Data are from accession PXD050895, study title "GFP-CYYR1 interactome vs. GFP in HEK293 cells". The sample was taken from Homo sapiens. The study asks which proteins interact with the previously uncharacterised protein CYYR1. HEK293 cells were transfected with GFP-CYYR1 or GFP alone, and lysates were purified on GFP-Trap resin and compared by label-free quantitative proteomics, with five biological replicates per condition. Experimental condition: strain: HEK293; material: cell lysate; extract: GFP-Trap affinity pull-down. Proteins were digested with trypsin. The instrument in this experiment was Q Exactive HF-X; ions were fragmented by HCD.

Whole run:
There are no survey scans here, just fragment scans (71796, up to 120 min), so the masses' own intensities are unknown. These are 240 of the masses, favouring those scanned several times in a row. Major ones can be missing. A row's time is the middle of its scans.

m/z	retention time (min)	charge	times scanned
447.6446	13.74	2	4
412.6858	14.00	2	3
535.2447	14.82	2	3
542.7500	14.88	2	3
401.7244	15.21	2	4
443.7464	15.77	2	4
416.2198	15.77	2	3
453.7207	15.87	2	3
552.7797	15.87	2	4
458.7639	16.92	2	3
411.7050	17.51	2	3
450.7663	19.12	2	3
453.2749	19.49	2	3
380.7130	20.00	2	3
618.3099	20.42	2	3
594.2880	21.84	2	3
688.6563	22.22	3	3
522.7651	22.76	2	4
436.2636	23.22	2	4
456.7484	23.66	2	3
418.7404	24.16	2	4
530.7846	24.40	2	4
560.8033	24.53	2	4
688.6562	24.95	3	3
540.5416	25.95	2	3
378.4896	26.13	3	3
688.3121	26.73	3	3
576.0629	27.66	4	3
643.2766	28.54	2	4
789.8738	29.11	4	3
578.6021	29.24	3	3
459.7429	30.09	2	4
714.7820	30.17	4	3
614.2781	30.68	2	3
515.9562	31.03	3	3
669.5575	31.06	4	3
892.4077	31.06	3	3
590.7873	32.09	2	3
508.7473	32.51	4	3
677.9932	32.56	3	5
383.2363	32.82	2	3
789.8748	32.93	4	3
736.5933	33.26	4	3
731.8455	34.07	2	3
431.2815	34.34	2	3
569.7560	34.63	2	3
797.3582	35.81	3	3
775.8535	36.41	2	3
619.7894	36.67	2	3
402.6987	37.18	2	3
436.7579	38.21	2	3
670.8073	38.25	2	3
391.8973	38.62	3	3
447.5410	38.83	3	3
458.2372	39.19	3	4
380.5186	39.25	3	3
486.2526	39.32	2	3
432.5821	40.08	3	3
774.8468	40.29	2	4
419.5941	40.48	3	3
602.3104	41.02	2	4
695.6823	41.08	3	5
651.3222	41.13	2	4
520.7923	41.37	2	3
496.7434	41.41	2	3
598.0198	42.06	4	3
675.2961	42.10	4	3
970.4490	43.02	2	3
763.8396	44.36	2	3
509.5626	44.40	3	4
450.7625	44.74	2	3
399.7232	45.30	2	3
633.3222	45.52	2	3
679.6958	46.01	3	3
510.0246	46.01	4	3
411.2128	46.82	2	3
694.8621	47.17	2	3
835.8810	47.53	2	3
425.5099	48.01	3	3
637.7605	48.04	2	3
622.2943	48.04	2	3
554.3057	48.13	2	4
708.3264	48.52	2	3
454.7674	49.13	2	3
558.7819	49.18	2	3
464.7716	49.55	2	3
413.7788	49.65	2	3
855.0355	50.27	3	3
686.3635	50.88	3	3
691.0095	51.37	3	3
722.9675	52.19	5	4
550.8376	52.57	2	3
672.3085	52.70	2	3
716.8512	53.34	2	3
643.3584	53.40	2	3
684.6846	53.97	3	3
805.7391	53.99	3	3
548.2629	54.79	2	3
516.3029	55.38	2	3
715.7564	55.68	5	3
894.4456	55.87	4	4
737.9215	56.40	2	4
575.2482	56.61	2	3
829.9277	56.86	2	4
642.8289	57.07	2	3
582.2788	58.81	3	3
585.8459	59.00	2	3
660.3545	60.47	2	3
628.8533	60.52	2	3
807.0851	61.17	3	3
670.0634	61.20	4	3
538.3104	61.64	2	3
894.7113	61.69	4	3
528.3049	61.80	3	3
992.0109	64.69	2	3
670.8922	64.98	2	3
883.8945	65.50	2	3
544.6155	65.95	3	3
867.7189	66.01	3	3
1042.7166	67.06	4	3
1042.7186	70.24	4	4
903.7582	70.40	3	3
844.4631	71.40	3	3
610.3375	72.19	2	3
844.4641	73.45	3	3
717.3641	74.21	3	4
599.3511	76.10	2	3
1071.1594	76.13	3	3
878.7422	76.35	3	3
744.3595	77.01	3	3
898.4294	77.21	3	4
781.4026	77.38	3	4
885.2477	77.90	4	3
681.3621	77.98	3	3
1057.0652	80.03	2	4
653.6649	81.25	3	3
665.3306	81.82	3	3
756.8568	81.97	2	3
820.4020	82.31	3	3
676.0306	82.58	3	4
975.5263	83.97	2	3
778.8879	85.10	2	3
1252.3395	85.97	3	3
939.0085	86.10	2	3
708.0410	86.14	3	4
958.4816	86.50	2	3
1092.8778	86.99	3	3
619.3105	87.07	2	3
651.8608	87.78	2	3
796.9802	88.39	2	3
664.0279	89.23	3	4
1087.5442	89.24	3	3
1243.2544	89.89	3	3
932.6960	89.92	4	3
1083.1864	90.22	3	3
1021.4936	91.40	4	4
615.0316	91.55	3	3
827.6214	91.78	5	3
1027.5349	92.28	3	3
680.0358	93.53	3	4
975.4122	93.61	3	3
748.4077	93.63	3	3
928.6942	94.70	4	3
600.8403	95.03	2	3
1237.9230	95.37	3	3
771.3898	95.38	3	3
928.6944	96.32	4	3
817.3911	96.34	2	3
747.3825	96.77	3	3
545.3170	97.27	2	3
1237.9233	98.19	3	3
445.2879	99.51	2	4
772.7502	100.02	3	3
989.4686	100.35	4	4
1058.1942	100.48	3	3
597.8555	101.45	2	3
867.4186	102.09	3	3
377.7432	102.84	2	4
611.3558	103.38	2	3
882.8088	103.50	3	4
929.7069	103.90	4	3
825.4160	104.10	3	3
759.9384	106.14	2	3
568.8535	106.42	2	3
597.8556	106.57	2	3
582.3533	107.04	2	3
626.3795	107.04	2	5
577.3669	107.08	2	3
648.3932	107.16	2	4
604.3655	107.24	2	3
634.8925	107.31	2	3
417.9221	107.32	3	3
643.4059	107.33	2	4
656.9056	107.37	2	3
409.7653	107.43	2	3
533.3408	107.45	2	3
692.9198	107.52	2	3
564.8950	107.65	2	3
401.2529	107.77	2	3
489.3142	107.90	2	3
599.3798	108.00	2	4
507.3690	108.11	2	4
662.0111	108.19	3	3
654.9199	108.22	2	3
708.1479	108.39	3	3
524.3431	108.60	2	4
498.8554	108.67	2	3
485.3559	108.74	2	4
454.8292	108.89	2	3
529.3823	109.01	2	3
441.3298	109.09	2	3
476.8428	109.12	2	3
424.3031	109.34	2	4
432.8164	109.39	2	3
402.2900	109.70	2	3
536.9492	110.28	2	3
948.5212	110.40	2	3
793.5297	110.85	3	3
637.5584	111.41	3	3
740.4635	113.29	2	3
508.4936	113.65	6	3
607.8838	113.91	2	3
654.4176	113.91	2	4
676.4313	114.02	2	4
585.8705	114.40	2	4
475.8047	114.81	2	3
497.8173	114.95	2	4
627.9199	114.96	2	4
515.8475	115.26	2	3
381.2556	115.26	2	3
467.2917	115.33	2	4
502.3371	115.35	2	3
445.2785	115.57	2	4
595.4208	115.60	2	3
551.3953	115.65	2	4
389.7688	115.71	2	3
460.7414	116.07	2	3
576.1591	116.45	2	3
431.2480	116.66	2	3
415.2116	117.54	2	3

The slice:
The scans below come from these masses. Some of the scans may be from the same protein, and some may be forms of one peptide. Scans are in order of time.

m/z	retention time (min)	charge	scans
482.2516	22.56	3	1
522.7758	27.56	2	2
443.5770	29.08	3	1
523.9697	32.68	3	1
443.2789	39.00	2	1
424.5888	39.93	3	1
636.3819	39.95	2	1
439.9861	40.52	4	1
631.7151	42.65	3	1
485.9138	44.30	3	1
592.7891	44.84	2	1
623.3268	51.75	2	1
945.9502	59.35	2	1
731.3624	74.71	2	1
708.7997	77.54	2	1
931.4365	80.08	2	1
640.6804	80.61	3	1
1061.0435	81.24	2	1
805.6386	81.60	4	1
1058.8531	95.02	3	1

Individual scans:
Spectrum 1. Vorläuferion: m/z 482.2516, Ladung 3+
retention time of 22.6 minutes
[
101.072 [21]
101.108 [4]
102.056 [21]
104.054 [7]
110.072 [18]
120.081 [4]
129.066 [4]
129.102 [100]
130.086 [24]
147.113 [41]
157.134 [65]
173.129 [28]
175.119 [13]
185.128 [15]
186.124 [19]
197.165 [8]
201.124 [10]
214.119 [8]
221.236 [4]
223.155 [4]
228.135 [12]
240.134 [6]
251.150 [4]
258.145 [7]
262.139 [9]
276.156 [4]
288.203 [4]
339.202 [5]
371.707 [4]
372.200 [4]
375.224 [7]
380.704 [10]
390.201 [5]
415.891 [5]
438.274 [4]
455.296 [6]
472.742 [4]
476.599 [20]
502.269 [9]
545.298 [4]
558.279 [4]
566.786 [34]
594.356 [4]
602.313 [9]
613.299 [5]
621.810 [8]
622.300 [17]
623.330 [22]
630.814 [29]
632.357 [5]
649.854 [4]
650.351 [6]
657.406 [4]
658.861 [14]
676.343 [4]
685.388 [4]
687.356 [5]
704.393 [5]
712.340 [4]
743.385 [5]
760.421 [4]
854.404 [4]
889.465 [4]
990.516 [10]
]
Ranking:
1) ALQTERNELNEK, high
Assigned peaks: immonium Q 101.072, immonium K 101.108, immonium E 102.056, y1-H2O 129.102, y1-NH3 130.086, y1 147.113, a2 157.134, b2 185.128, y2-H2O 258.145, y2 276.156, y3 390.201, y9-NH3++ 558.279, y9++ 566.786, y10-H2O++ 621.810, y10-NH3++ 622.300, y10++ 630.814, y11++ 687.356
Probable co-eluting peptide: KLNVTEQEKIDK [z=3] - y2 262.139, y3 375.224, b4 455.296, b6 685.388, y6 760.421, y7 889.465, y8 990.516

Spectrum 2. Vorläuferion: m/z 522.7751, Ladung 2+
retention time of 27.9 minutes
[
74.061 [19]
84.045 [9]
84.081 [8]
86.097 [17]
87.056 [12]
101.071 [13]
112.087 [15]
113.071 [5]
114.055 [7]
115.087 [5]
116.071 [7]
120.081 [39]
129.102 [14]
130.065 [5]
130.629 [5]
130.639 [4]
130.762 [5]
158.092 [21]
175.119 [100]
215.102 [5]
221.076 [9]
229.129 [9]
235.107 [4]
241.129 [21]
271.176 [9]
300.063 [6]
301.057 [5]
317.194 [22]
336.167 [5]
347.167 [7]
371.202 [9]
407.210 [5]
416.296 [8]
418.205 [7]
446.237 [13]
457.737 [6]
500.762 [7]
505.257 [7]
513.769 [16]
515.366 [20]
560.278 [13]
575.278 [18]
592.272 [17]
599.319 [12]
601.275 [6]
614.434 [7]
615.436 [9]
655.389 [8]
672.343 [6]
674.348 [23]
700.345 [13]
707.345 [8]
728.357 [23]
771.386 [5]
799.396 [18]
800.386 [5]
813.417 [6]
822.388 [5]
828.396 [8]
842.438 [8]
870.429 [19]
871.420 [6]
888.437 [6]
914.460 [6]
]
Ranking:
1) [+42.0106]-ATRVEEAAR, high
Assigned peaks: immonium T 74.061, immonium E-H2O 84.045, immonium R-NH3 112.087, b1 114.055, y1-NH3 158.092, y1 175.119, b2 215.102, y2-NH3 229.129, y3 317.194, b3 371.202, y7-NH3++ 407.210, y4 446.237, y8-NH3++ 457.737, precursor-H2O++ 513.769, y5 575.278, b5 599.319, y6 674.348, b6 728.357, b7 799.396, y7-NH3 813.417, a8 842.438, b8 870.429, y8-NH3 914.460

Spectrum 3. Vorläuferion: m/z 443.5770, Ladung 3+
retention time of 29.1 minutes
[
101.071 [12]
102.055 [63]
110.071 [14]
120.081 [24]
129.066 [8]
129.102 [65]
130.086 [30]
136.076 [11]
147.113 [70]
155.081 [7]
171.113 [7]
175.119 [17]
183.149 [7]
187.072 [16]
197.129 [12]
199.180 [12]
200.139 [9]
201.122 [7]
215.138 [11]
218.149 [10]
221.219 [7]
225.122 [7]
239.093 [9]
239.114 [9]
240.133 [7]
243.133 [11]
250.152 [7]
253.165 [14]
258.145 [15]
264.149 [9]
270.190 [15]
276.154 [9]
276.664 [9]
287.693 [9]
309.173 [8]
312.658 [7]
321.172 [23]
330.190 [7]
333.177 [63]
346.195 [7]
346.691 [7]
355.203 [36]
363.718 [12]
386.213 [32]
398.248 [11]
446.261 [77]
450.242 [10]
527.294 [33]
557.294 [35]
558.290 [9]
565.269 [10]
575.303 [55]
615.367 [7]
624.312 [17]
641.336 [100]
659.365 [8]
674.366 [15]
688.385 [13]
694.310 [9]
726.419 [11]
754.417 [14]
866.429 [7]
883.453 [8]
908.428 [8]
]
Ranking:
1) LRQENIELGEK, high
Assigned peaks: immonium Q 101.071, immonium E 102.055, y1-H2O 129.102, y1-NH3 130.086, y1 147.113, int LG 171.113, int GE 187.072, int IE-CO 215.138, int IE-H2O 225.122, int IE 243.133, b2-NH3 253.165, y2-H2O 258.145, b4++ 264.149, b2 270.190, y2 276.154, b5-NH3++ 312.658, b5++ 321.172, y3 333.177, b3 398.248, y4 446.261, b4 527.294, y5-H2O 557.294, y5 575.303, b5-NH3 624.312, b5 641.336, y6 688.385, a6 726.419, b6 754.417, b7-NH3 866.429, b7 883.453

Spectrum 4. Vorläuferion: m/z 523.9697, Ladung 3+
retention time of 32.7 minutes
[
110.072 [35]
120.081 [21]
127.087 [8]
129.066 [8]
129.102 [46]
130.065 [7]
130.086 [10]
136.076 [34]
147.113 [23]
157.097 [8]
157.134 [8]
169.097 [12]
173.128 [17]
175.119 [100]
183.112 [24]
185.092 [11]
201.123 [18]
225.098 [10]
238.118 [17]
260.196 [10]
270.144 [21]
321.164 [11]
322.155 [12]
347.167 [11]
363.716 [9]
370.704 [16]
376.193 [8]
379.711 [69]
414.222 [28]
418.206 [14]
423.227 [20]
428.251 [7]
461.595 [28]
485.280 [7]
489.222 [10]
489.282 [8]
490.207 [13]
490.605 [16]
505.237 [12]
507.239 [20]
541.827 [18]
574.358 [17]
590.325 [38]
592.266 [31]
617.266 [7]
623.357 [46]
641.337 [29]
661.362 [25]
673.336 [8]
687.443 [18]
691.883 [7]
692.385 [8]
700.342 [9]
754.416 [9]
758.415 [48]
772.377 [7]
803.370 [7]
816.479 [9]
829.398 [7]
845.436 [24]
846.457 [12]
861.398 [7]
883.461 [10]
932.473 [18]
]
Against scan 3, the neutral mass is about 241.18 Da heavier. The peaks in common include scan 3's b5, b6, b7 and y1. Moved by the same mass: scan 3's y3 to 574.358 (y5 here), y4 to 687.443 (y6 here), y5 to 816.479 (y7 here).
Ranking:
1) LRQENIELGEKLK, fairly high
Assigned peaks: b2-NH3++ 127.087, y1-H2O 129.102, y1-NH3 130.086, y1 147.113, y2 260.196, y5 574.358, b5 641.337, y6 687.443, b6 754.416, y7 816.479, b7 883.461
Probable co-eluting peptide: LSSPATLNSR [z=2] - y1 175.119, b2 201.123, y3 376.193, y5 590.325, y6 661.362, y7 758.415, y9 932.473

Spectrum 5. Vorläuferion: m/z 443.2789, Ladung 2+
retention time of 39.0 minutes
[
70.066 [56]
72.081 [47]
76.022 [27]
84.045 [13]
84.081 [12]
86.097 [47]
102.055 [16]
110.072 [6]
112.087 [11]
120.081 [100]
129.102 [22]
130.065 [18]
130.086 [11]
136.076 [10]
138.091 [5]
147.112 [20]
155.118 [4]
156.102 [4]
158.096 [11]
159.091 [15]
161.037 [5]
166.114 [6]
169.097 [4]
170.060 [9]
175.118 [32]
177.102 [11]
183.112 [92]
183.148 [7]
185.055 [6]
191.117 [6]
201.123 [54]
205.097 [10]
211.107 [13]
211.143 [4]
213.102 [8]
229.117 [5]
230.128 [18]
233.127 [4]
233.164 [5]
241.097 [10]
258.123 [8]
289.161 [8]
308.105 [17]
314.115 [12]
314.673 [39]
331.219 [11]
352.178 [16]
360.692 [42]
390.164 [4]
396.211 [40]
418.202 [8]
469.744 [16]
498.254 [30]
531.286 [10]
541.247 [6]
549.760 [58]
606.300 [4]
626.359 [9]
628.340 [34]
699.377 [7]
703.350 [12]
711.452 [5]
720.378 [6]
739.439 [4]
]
Ranking: unidentified

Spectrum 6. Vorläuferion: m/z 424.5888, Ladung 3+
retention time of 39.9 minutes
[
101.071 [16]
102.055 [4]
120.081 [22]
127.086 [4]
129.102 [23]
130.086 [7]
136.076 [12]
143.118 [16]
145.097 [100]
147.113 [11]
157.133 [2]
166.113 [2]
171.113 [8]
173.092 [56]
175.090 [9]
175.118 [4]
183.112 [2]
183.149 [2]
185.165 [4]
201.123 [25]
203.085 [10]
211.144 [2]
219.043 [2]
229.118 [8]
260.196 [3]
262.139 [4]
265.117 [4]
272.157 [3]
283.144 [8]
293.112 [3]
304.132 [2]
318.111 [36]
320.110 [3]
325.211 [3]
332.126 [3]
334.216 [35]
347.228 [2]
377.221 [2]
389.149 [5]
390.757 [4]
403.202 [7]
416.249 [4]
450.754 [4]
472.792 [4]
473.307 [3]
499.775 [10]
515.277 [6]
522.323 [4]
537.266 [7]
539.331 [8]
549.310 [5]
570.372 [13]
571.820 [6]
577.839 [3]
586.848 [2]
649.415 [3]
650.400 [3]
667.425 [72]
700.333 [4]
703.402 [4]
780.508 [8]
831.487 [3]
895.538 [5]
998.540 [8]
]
Ranking:
1) VEVLKEQVSIK, fairly high
Assigned peaks: immonium Q 101.071, immonium E 102.055, y1-H2O 129.102, y1-NH3 130.086, y1 147.113, a2 201.123, b2 229.118, y2 260.196, y3 347.228, y7++ 416.249, y8++ 472.792, y9++ 522.323, y10-H2O++ 577.839, y10++ 586.848, y6 703.402, y7 831.487
Probable co-eluting peptide: TAVCDIPPRGLK [z=3] - b2 173.092, y5 570.372, y6 667.425, b7 700.333, y7 780.508, y8 895.538, y9 998.540

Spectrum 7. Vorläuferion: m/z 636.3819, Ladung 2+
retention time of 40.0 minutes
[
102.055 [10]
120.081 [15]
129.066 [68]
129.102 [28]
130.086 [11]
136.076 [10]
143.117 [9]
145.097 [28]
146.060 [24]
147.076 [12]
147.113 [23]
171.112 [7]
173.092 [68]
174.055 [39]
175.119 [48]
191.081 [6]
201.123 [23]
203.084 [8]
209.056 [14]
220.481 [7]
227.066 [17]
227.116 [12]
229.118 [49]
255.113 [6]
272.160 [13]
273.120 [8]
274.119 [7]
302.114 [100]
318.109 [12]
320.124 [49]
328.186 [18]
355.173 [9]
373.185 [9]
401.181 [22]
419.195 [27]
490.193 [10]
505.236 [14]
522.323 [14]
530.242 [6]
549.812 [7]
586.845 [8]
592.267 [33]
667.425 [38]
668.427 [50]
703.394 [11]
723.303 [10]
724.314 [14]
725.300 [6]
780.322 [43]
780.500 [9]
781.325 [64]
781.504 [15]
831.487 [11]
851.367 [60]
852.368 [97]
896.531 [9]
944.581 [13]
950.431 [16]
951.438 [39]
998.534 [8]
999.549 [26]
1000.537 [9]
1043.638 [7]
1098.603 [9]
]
The same neutral mass as scan 6, at another charge and at about the same time. The peaks in common include that scan's b2, y1, y6, y7, y9++ and y10++.
Ranking:
1) VEVLKEQVSIK, fairly high
Assigned peaks: immonium E 102.055, y1-H2O 129.102, y1-NH3 130.086, y1 147.113, a2 201.123, b2 229.118, b3 328.186, y9++ 522.323, y10++ 586.845, y6 703.394, y7 831.487, y8 944.581, y9 1043.638
Probable co-eluting peptide: TAVCDIPPRGLK [z=2] - b2 173.092, b3 272.160, b5 490.193, y6 667.425, y7 780.500, y9 998.534

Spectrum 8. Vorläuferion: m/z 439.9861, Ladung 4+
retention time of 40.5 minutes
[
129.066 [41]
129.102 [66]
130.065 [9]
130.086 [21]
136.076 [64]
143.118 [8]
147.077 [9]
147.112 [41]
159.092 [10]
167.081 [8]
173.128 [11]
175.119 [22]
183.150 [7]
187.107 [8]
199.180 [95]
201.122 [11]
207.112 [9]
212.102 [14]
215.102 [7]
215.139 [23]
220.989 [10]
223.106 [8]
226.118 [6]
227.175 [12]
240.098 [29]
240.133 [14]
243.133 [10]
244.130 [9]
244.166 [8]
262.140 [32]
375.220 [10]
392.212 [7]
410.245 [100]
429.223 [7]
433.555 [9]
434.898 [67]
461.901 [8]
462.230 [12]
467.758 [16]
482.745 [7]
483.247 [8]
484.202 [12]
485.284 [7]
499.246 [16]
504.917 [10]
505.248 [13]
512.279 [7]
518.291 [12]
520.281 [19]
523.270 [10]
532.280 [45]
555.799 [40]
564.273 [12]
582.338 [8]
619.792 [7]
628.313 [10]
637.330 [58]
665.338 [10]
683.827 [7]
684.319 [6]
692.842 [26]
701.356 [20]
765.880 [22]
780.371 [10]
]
Ranking:
1) LIEQYALREEHIDK, high
Assigned peaks: y1-H2O 129.102, y1-NH3 130.086, immonium Y 136.076, y1 147.112, a2 199.180, b2 227.175, y2-H2O 244.130, y2 262.140, y3 375.220, b8-H2O++ 485.284, y4 512.279, y8++ 520.281, y9++ 555.799, y10++ 637.330, y11-NH3++ 692.842, y11++ 701.356, y12++ 765.880

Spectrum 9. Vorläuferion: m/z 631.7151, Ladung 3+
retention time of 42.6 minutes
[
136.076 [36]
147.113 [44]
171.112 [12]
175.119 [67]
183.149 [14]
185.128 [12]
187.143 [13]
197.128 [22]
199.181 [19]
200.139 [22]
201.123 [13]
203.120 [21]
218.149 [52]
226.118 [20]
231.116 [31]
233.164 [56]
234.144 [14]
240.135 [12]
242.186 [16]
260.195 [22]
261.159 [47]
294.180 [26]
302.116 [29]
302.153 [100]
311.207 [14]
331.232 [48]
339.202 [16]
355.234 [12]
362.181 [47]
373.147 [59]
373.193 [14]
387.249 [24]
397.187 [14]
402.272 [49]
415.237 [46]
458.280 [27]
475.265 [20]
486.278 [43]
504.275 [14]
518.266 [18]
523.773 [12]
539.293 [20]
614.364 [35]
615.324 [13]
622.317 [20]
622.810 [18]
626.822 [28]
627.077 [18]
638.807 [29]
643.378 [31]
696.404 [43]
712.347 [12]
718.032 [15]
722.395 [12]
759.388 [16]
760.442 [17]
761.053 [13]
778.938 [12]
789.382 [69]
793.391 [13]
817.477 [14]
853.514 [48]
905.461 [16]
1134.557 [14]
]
Ranking:
1) IFIKPNAQKPLPQALSK, fairly high
Assigned peaks: y1 147.113, y4-NH3++ 201.123, a2 233.164, y2 234.144, b2 261.159, y6 643.378, y13++ 696.404, y14++ 760.442, y8 853.514

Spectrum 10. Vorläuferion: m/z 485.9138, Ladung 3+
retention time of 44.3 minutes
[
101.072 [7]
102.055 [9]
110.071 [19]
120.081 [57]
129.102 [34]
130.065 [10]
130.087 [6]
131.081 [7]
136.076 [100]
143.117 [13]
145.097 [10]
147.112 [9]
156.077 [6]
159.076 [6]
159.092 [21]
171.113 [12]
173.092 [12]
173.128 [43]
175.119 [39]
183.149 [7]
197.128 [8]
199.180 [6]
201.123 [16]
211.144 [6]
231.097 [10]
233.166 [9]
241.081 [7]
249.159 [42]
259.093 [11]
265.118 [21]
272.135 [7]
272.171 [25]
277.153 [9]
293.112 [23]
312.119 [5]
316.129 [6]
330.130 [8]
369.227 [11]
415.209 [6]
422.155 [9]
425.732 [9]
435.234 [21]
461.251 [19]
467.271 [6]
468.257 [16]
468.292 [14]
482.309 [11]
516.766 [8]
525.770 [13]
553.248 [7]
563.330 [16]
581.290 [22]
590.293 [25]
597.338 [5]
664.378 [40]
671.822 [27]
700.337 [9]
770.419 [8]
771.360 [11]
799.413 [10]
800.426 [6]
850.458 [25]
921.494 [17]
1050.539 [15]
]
Ranking:
1) IYEEAWTKYPR, high
Assigned peaks: immonium E 102.055, immonium Y 136.076, immonium W 159.092, y1 175.119, int EE-CO 231.097, int EE-H2O 241.081, a2 249.159, int EE 259.093, int YE-CO 265.118, y2 272.171, b2 277.153, int YE 293.112, int EEA-H2O 312.119, int EEA 330.130, int YEE 422.155, y6++ 425.732, y3 435.234, y7++ 461.251, y8-H2O++ 516.766, y8++ 525.770, y4 563.330, y9-H2O++ 581.290, y9++ 590.293, y5 664.378, y10++ 671.822, y6 850.458, y7 921.494, y8 1050.539

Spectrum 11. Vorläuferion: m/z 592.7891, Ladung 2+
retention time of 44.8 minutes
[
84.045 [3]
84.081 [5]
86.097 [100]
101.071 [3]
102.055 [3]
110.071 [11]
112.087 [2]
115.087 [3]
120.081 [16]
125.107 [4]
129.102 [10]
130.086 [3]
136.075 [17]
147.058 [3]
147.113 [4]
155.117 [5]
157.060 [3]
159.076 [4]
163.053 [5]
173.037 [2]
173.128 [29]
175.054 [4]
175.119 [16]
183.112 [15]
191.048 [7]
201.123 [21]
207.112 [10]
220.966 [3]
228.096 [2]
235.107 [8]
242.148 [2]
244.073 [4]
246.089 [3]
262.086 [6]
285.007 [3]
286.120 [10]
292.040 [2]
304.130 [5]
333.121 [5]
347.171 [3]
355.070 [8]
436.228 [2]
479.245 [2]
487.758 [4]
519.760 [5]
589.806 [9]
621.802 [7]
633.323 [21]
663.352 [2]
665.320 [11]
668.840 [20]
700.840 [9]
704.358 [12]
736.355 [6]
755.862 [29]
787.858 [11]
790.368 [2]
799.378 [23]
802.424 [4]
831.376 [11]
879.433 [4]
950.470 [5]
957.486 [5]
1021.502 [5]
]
Ranking:
1) YAASENIFNR, high
Assigned peaks: immonium E-H2O 84.045, immonium L/I 86.097, immonium E 102.055, immonium R-NH3 112.087, immonium F 120.081, immonium Y 136.075, y1 175.119, a2 207.112, b2 235.107, y3 436.228, y5 663.352, y7 879.433, y8 950.470, y9 1021.502

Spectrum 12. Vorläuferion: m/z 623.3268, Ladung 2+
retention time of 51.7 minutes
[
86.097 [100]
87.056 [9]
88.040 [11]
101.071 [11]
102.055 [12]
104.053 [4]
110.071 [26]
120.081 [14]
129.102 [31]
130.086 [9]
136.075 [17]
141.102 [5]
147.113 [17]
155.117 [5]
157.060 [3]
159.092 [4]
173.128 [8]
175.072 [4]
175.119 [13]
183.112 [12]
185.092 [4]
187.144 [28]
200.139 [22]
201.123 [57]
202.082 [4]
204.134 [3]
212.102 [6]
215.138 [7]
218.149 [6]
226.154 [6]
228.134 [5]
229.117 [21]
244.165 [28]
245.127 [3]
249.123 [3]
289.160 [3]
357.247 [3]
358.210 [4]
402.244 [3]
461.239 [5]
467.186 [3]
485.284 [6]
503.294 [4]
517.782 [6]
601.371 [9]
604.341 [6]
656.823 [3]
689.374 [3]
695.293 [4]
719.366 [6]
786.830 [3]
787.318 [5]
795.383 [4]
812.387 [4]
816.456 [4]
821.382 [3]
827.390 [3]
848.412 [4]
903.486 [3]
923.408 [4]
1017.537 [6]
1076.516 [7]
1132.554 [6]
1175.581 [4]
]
Ranking:
1) IDNSNTPFLPK, high
Assigned peaks: immonium L/I 86.097, immonium N 87.056, immonium D 88.040, immonium F 120.081, y1-H2O 129.102, y1-NH3 130.086, y1 147.113, a2 201.123, int NS 202.082, y2-H2O 226.154, b2 229.117, y2 244.165, int PF 245.127, y3 357.247, int PFL 358.210, y5 601.371, y7 816.456, y8 903.486, y9 1017.537, y10 1132.554

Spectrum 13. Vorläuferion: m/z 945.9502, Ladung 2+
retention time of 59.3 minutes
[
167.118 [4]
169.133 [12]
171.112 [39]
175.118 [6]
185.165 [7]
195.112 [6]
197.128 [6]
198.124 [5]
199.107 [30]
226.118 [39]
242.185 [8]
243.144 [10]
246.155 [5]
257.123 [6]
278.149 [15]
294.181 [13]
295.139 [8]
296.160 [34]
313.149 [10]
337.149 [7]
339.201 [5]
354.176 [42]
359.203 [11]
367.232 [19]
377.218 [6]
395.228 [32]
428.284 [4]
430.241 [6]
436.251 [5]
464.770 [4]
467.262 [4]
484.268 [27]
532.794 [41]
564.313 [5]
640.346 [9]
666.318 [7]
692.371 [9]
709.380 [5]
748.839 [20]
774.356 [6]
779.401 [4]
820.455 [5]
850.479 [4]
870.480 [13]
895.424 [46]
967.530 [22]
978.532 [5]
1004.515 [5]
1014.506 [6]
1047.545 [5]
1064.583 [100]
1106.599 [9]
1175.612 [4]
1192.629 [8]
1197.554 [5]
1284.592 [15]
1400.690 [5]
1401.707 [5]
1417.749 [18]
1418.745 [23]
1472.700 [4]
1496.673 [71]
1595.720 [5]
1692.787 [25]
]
Ranking:
1) TPPVPDSGSANGSFFAPSR, high
Assigned peaks: a2 171.112, y1 175.118, b2 199.107, b3-H2O 278.149, int PPV 294.181, b3 296.160, y3 359.203, a4 367.232, b4-H2O 377.218, b4 395.228, y4 430.241, y15++ 748.839, y18++ 895.424, y12 1197.554, y13 1284.592, y15 1496.673, y17 1692.787

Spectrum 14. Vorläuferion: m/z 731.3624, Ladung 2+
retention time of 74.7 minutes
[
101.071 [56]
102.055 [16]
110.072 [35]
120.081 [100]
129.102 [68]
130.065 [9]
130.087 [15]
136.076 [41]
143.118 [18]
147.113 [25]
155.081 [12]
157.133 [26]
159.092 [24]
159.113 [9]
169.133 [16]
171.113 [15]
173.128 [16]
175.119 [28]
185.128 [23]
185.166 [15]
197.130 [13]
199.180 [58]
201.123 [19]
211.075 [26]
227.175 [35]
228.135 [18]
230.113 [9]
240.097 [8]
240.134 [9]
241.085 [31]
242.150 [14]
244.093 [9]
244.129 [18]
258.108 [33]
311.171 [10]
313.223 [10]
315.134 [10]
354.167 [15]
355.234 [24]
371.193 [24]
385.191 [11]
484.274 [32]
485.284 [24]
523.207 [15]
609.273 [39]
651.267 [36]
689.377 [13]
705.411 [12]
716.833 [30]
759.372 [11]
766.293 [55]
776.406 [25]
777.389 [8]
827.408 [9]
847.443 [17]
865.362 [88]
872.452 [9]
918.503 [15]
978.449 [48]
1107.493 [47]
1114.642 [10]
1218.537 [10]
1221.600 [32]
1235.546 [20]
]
Ranking:
1) LLQEIVDQCMNR, high
Assigned peaks: immonium Q 101.071, immonium E 102.055, y1 175.119, a2 199.180, b2 227.175, b3 355.234, int LQE 371.193, b4 484.274, y4 523.207, y10-H2O++ 609.273, y5 651.267, y6 766.293, y7 865.362, y8 978.449, y9 1107.493, y10-NH3 1218.537, y10 1235.546

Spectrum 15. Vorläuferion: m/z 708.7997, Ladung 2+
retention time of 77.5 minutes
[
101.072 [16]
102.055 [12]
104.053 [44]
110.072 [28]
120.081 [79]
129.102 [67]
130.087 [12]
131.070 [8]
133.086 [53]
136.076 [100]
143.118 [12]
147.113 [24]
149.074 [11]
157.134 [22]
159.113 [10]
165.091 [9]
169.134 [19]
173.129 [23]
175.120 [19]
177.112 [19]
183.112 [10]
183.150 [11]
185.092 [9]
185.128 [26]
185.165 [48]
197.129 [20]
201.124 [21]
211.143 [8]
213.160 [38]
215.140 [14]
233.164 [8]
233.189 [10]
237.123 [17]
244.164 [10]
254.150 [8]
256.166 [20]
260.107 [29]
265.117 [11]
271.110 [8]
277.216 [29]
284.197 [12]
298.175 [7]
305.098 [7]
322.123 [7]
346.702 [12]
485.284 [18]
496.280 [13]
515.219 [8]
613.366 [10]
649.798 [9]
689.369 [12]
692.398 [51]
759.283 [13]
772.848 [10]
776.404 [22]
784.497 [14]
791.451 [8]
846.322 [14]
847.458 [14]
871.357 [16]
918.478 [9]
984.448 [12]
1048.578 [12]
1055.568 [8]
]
Ranking:
1) [+42.0106]-MMQICDTYNQK, fairly high
Assigned peaks: immonium Q 101.072, immonium M 104.053, y1-H2O 129.102, y1-NH3 130.087, immonium Y 136.076, y1 147.113, b2 305.098, y7 871.357, y8 984.448

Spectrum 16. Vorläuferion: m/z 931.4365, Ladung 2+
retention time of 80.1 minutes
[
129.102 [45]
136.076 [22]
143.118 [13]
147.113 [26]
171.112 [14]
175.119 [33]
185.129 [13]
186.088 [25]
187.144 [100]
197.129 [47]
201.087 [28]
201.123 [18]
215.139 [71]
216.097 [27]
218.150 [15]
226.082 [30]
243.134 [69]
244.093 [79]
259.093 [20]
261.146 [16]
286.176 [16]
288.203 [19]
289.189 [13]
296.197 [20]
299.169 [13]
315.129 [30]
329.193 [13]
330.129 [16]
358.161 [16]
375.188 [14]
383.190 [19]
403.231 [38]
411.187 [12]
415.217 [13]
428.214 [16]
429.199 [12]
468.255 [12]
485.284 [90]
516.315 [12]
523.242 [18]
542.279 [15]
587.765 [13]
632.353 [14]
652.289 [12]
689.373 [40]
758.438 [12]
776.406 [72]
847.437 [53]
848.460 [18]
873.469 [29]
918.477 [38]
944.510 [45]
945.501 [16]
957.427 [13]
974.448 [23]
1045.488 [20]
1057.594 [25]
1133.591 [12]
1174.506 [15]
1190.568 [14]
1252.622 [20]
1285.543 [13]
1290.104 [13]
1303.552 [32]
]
Ranking:
1) ITVNGDSSAEAEELANEI, fairly high
Assigned peaks: a2 187.144, b2-H2O 197.129, b2 215.139, y2-H2O 243.134, y2 261.146, b3-H2O 296.197, int LAN 299.169, int ANE 315.129, int EAE 330.129, y3-NH3 358.161, y3 375.188, y4-H2O 428.214, y4-NH3 429.199, y5-NH3 542.279, b10-NH3 957.427, b10 974.448, b11 1045.488, b12 1174.506, b13-H2O 1285.543, b13 1303.552

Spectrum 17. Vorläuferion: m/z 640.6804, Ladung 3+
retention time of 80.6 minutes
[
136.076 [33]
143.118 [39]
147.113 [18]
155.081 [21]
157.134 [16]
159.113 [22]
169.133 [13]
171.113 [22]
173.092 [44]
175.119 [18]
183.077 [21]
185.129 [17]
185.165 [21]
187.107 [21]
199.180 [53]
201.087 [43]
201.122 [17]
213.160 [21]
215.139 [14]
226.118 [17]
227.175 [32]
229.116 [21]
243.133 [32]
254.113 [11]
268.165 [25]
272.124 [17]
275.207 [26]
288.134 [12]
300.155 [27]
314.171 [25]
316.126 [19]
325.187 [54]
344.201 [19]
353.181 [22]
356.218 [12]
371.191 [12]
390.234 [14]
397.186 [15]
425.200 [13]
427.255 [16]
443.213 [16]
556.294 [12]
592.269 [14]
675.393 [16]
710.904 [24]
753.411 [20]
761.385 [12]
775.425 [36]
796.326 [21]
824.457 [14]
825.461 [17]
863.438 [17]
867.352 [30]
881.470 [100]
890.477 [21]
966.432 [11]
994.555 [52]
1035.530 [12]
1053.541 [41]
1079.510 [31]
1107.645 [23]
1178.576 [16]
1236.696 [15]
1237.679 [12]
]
Ranking:
1) EAAVEALELLGATYVDKK, high
Assigned peaks: immonium Y 136.076, y1 147.113, a2 173.092, b2-H2O 183.077, y3-NH3++ 187.107, b2 201.087, b3-H2O 254.113, b3 272.124, y2 275.207, int AVE 300.155, int EAL 314.171, b4-H2O 353.181, int LEL 356.218, b4 371.191, y3 390.234, int ALEL 427.255, int EALE 443.213, y12++ 675.393, y13++ 710.904, y6 753.411, y14++ 775.425, y7 824.457, y8 881.470, y9 994.555, y10 1107.645, y11 1236.696

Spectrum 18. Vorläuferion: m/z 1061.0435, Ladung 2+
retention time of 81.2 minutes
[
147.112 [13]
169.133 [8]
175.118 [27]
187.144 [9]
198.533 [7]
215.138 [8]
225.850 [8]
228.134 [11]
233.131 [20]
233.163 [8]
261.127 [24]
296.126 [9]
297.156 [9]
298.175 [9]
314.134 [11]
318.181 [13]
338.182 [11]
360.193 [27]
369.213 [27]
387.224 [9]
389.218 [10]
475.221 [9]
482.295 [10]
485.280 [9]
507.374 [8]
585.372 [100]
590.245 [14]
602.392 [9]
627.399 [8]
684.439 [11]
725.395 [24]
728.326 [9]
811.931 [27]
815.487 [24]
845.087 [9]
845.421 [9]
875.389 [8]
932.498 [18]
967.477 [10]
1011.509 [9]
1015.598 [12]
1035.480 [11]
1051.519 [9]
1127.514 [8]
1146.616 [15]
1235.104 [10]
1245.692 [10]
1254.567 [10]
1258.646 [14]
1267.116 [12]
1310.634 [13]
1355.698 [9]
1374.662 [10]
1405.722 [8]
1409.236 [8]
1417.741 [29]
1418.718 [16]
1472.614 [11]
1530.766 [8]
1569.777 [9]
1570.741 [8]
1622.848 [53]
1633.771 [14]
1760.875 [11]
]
Ranking:
1) FIGAVNNM[+15.9949]DQTVMVPSLLR, high
Assigned peaks: y1 175.118, int GAV 228.134, a2 233.163, int PSL 298.175, b3 318.181, b4 389.218, y5 585.372, y6 684.439, y7 815.487, y9 1015.598, y12 1405.722, b15-CH4SO 1569.777, b15 1633.771

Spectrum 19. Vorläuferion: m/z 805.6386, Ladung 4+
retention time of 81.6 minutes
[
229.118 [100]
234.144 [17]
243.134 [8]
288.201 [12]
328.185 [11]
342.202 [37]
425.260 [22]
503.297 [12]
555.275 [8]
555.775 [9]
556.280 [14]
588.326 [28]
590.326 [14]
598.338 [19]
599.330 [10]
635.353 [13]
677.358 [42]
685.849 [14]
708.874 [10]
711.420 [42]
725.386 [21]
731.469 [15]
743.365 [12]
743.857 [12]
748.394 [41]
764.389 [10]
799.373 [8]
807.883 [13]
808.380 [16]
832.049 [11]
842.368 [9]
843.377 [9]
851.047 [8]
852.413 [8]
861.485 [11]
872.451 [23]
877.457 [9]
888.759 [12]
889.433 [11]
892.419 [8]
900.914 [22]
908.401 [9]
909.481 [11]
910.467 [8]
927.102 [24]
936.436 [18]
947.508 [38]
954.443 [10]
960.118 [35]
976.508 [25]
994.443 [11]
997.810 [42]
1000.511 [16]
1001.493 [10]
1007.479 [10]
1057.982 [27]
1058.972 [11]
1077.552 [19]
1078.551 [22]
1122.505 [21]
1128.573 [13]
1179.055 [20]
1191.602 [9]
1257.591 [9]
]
Ranking:
1) DILVDLGHLEGADAGEEDLEQQFHYHLR, high
Assigned peaks: b2 229.118, int LE 243.134, y2 288.201, int LVD 328.185, b3 342.202, y3 425.260, y8-NH3++ 556.280, y4 588.326, y10++ 685.849, y5 725.386, y11++ 743.365, y12-NH3++ 799.373, y12++ 807.883, y12++ isotope 808.380, y21+++ 832.049, y22+++ 851.047, y6 872.451, y23+++ 888.759, y14-NH3++ 892.419, y14++ 900.914, y24+++ 927.102, y15++ 936.436, y25+++ 960.118, y26+++ 997.810, y7 1000.511, y18++ 1057.982, y19++ 1122.505, y8 1128.573, y20++ 1179.055, y9 1257.591
Probable co-eluting peptide: YHALLIPSCPGALTDLASSGSLAR [z=3] - y5 503.297, y6 590.326, b5 598.338, y7 677.358, b6 711.420, y8 748.394, y10 976.508, y11 1077.552

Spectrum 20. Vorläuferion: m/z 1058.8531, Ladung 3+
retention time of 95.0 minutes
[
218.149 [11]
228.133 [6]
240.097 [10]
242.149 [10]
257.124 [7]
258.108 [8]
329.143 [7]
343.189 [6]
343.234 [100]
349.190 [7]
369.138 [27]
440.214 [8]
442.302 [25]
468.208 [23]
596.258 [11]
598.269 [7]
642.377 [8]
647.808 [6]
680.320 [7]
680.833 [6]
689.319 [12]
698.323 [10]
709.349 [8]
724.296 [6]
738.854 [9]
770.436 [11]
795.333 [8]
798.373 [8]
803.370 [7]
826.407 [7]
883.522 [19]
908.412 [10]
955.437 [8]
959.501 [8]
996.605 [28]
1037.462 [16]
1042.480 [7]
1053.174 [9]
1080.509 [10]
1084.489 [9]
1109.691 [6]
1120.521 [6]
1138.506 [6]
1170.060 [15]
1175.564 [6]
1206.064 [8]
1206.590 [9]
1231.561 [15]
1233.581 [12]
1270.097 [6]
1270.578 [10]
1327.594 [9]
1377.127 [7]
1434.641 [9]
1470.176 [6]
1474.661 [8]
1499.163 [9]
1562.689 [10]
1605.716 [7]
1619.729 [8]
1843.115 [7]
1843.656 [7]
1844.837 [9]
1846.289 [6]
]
Ranking:
1) [-17.0265]-QQEVQLKQQLSLYMDKFEEFQTTMAK, high
Assigned peaks: y2 218.149, b2 240.097, y3 349.190, b3 369.138, a4 440.214, b4 468.208, b5 596.258, y11++ 680.320, b6 709.349, y13++ 803.370, y7 826.407, y8 955.437, precursor-NH3+++ 1053.174, y9 1084.489, y10 1231.561, y20++ 1233.581, b24-H2O++ 1470.176, y12 1474.661, y13 1605.716

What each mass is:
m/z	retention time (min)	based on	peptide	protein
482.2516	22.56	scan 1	ALQTERNELNEK	TXLNG
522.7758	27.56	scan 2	[+42.0106]-ATRVEEAAR	TXLNG
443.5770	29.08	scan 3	LRQENIELGEK	TXLNG
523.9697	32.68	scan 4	LRQENIELGEKLK	TXLNG
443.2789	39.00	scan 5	unknown	-
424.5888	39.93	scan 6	VEVLKEQVSIK	TXLNG
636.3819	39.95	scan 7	VEVLKEQVSIK	TXLNG
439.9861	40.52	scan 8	LIEQYALREEHIDK	TXLNG
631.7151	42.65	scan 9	IFIKPNAQKPLPQALSK	EXOSC10
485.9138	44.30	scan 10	IYEEAWTKYPR	NAA15
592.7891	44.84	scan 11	YAASENIFNR	PPP4R1
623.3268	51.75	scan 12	IDNSNTPFLPK	EXOSC10
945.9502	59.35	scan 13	TPPVPDSGSANGSFFAPSR	MID1IP1
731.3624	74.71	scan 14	LLQEIVDQCMNR	SPTLC1
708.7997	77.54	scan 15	[+42.0106]-MMQICDTYNQK	MID1IP1
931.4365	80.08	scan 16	ITVNGDSSAEAEELANEI	NAA15
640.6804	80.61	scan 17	EAAVEALELLGATYVDKK	FEM1A
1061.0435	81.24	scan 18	FIGAVNNM[+15.9949]DQTVMVPSLLR	MID1IP1
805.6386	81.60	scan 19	DILVDLGHLEGADAGEEDLEQQFHYHLR	MID1IP1
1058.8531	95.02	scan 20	[-17.0265]-QQEVQLKQQLSLYMDKFEEFQTTMAK	TXLNG

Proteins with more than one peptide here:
- Scans 1, 2, 3, 4, 6, 7, 8 and 20: 7 peptides of Gamma-taxilin (TXLNG, Q9NUQ3). These scans cover residues 2-10, 265-277, 279-292, 345-370 and 440-462 of its 528 residues.
- Scans 9 and 12: 2 peptides of Exosome complex component 10 (EXOSC10, Q01780). These scans cover residues 191-218 of its 885 residues.
- Scans 10 and 16: 2 peptides of N-alpha-acetyltransferase 15, NatA auxiliary subunit (NAA15, Q9BXJ9). These scans cover residues 279-289 and 849-866 of its 866 residues.
- Scans 13, 15, 18 and 19: 4 peptides of Mid1-interacting protein 1 (MID1IP1, Q9NPA3). These scans cover residues 1-11, 21-39, 67-85 and 125-152 of its 183 residues.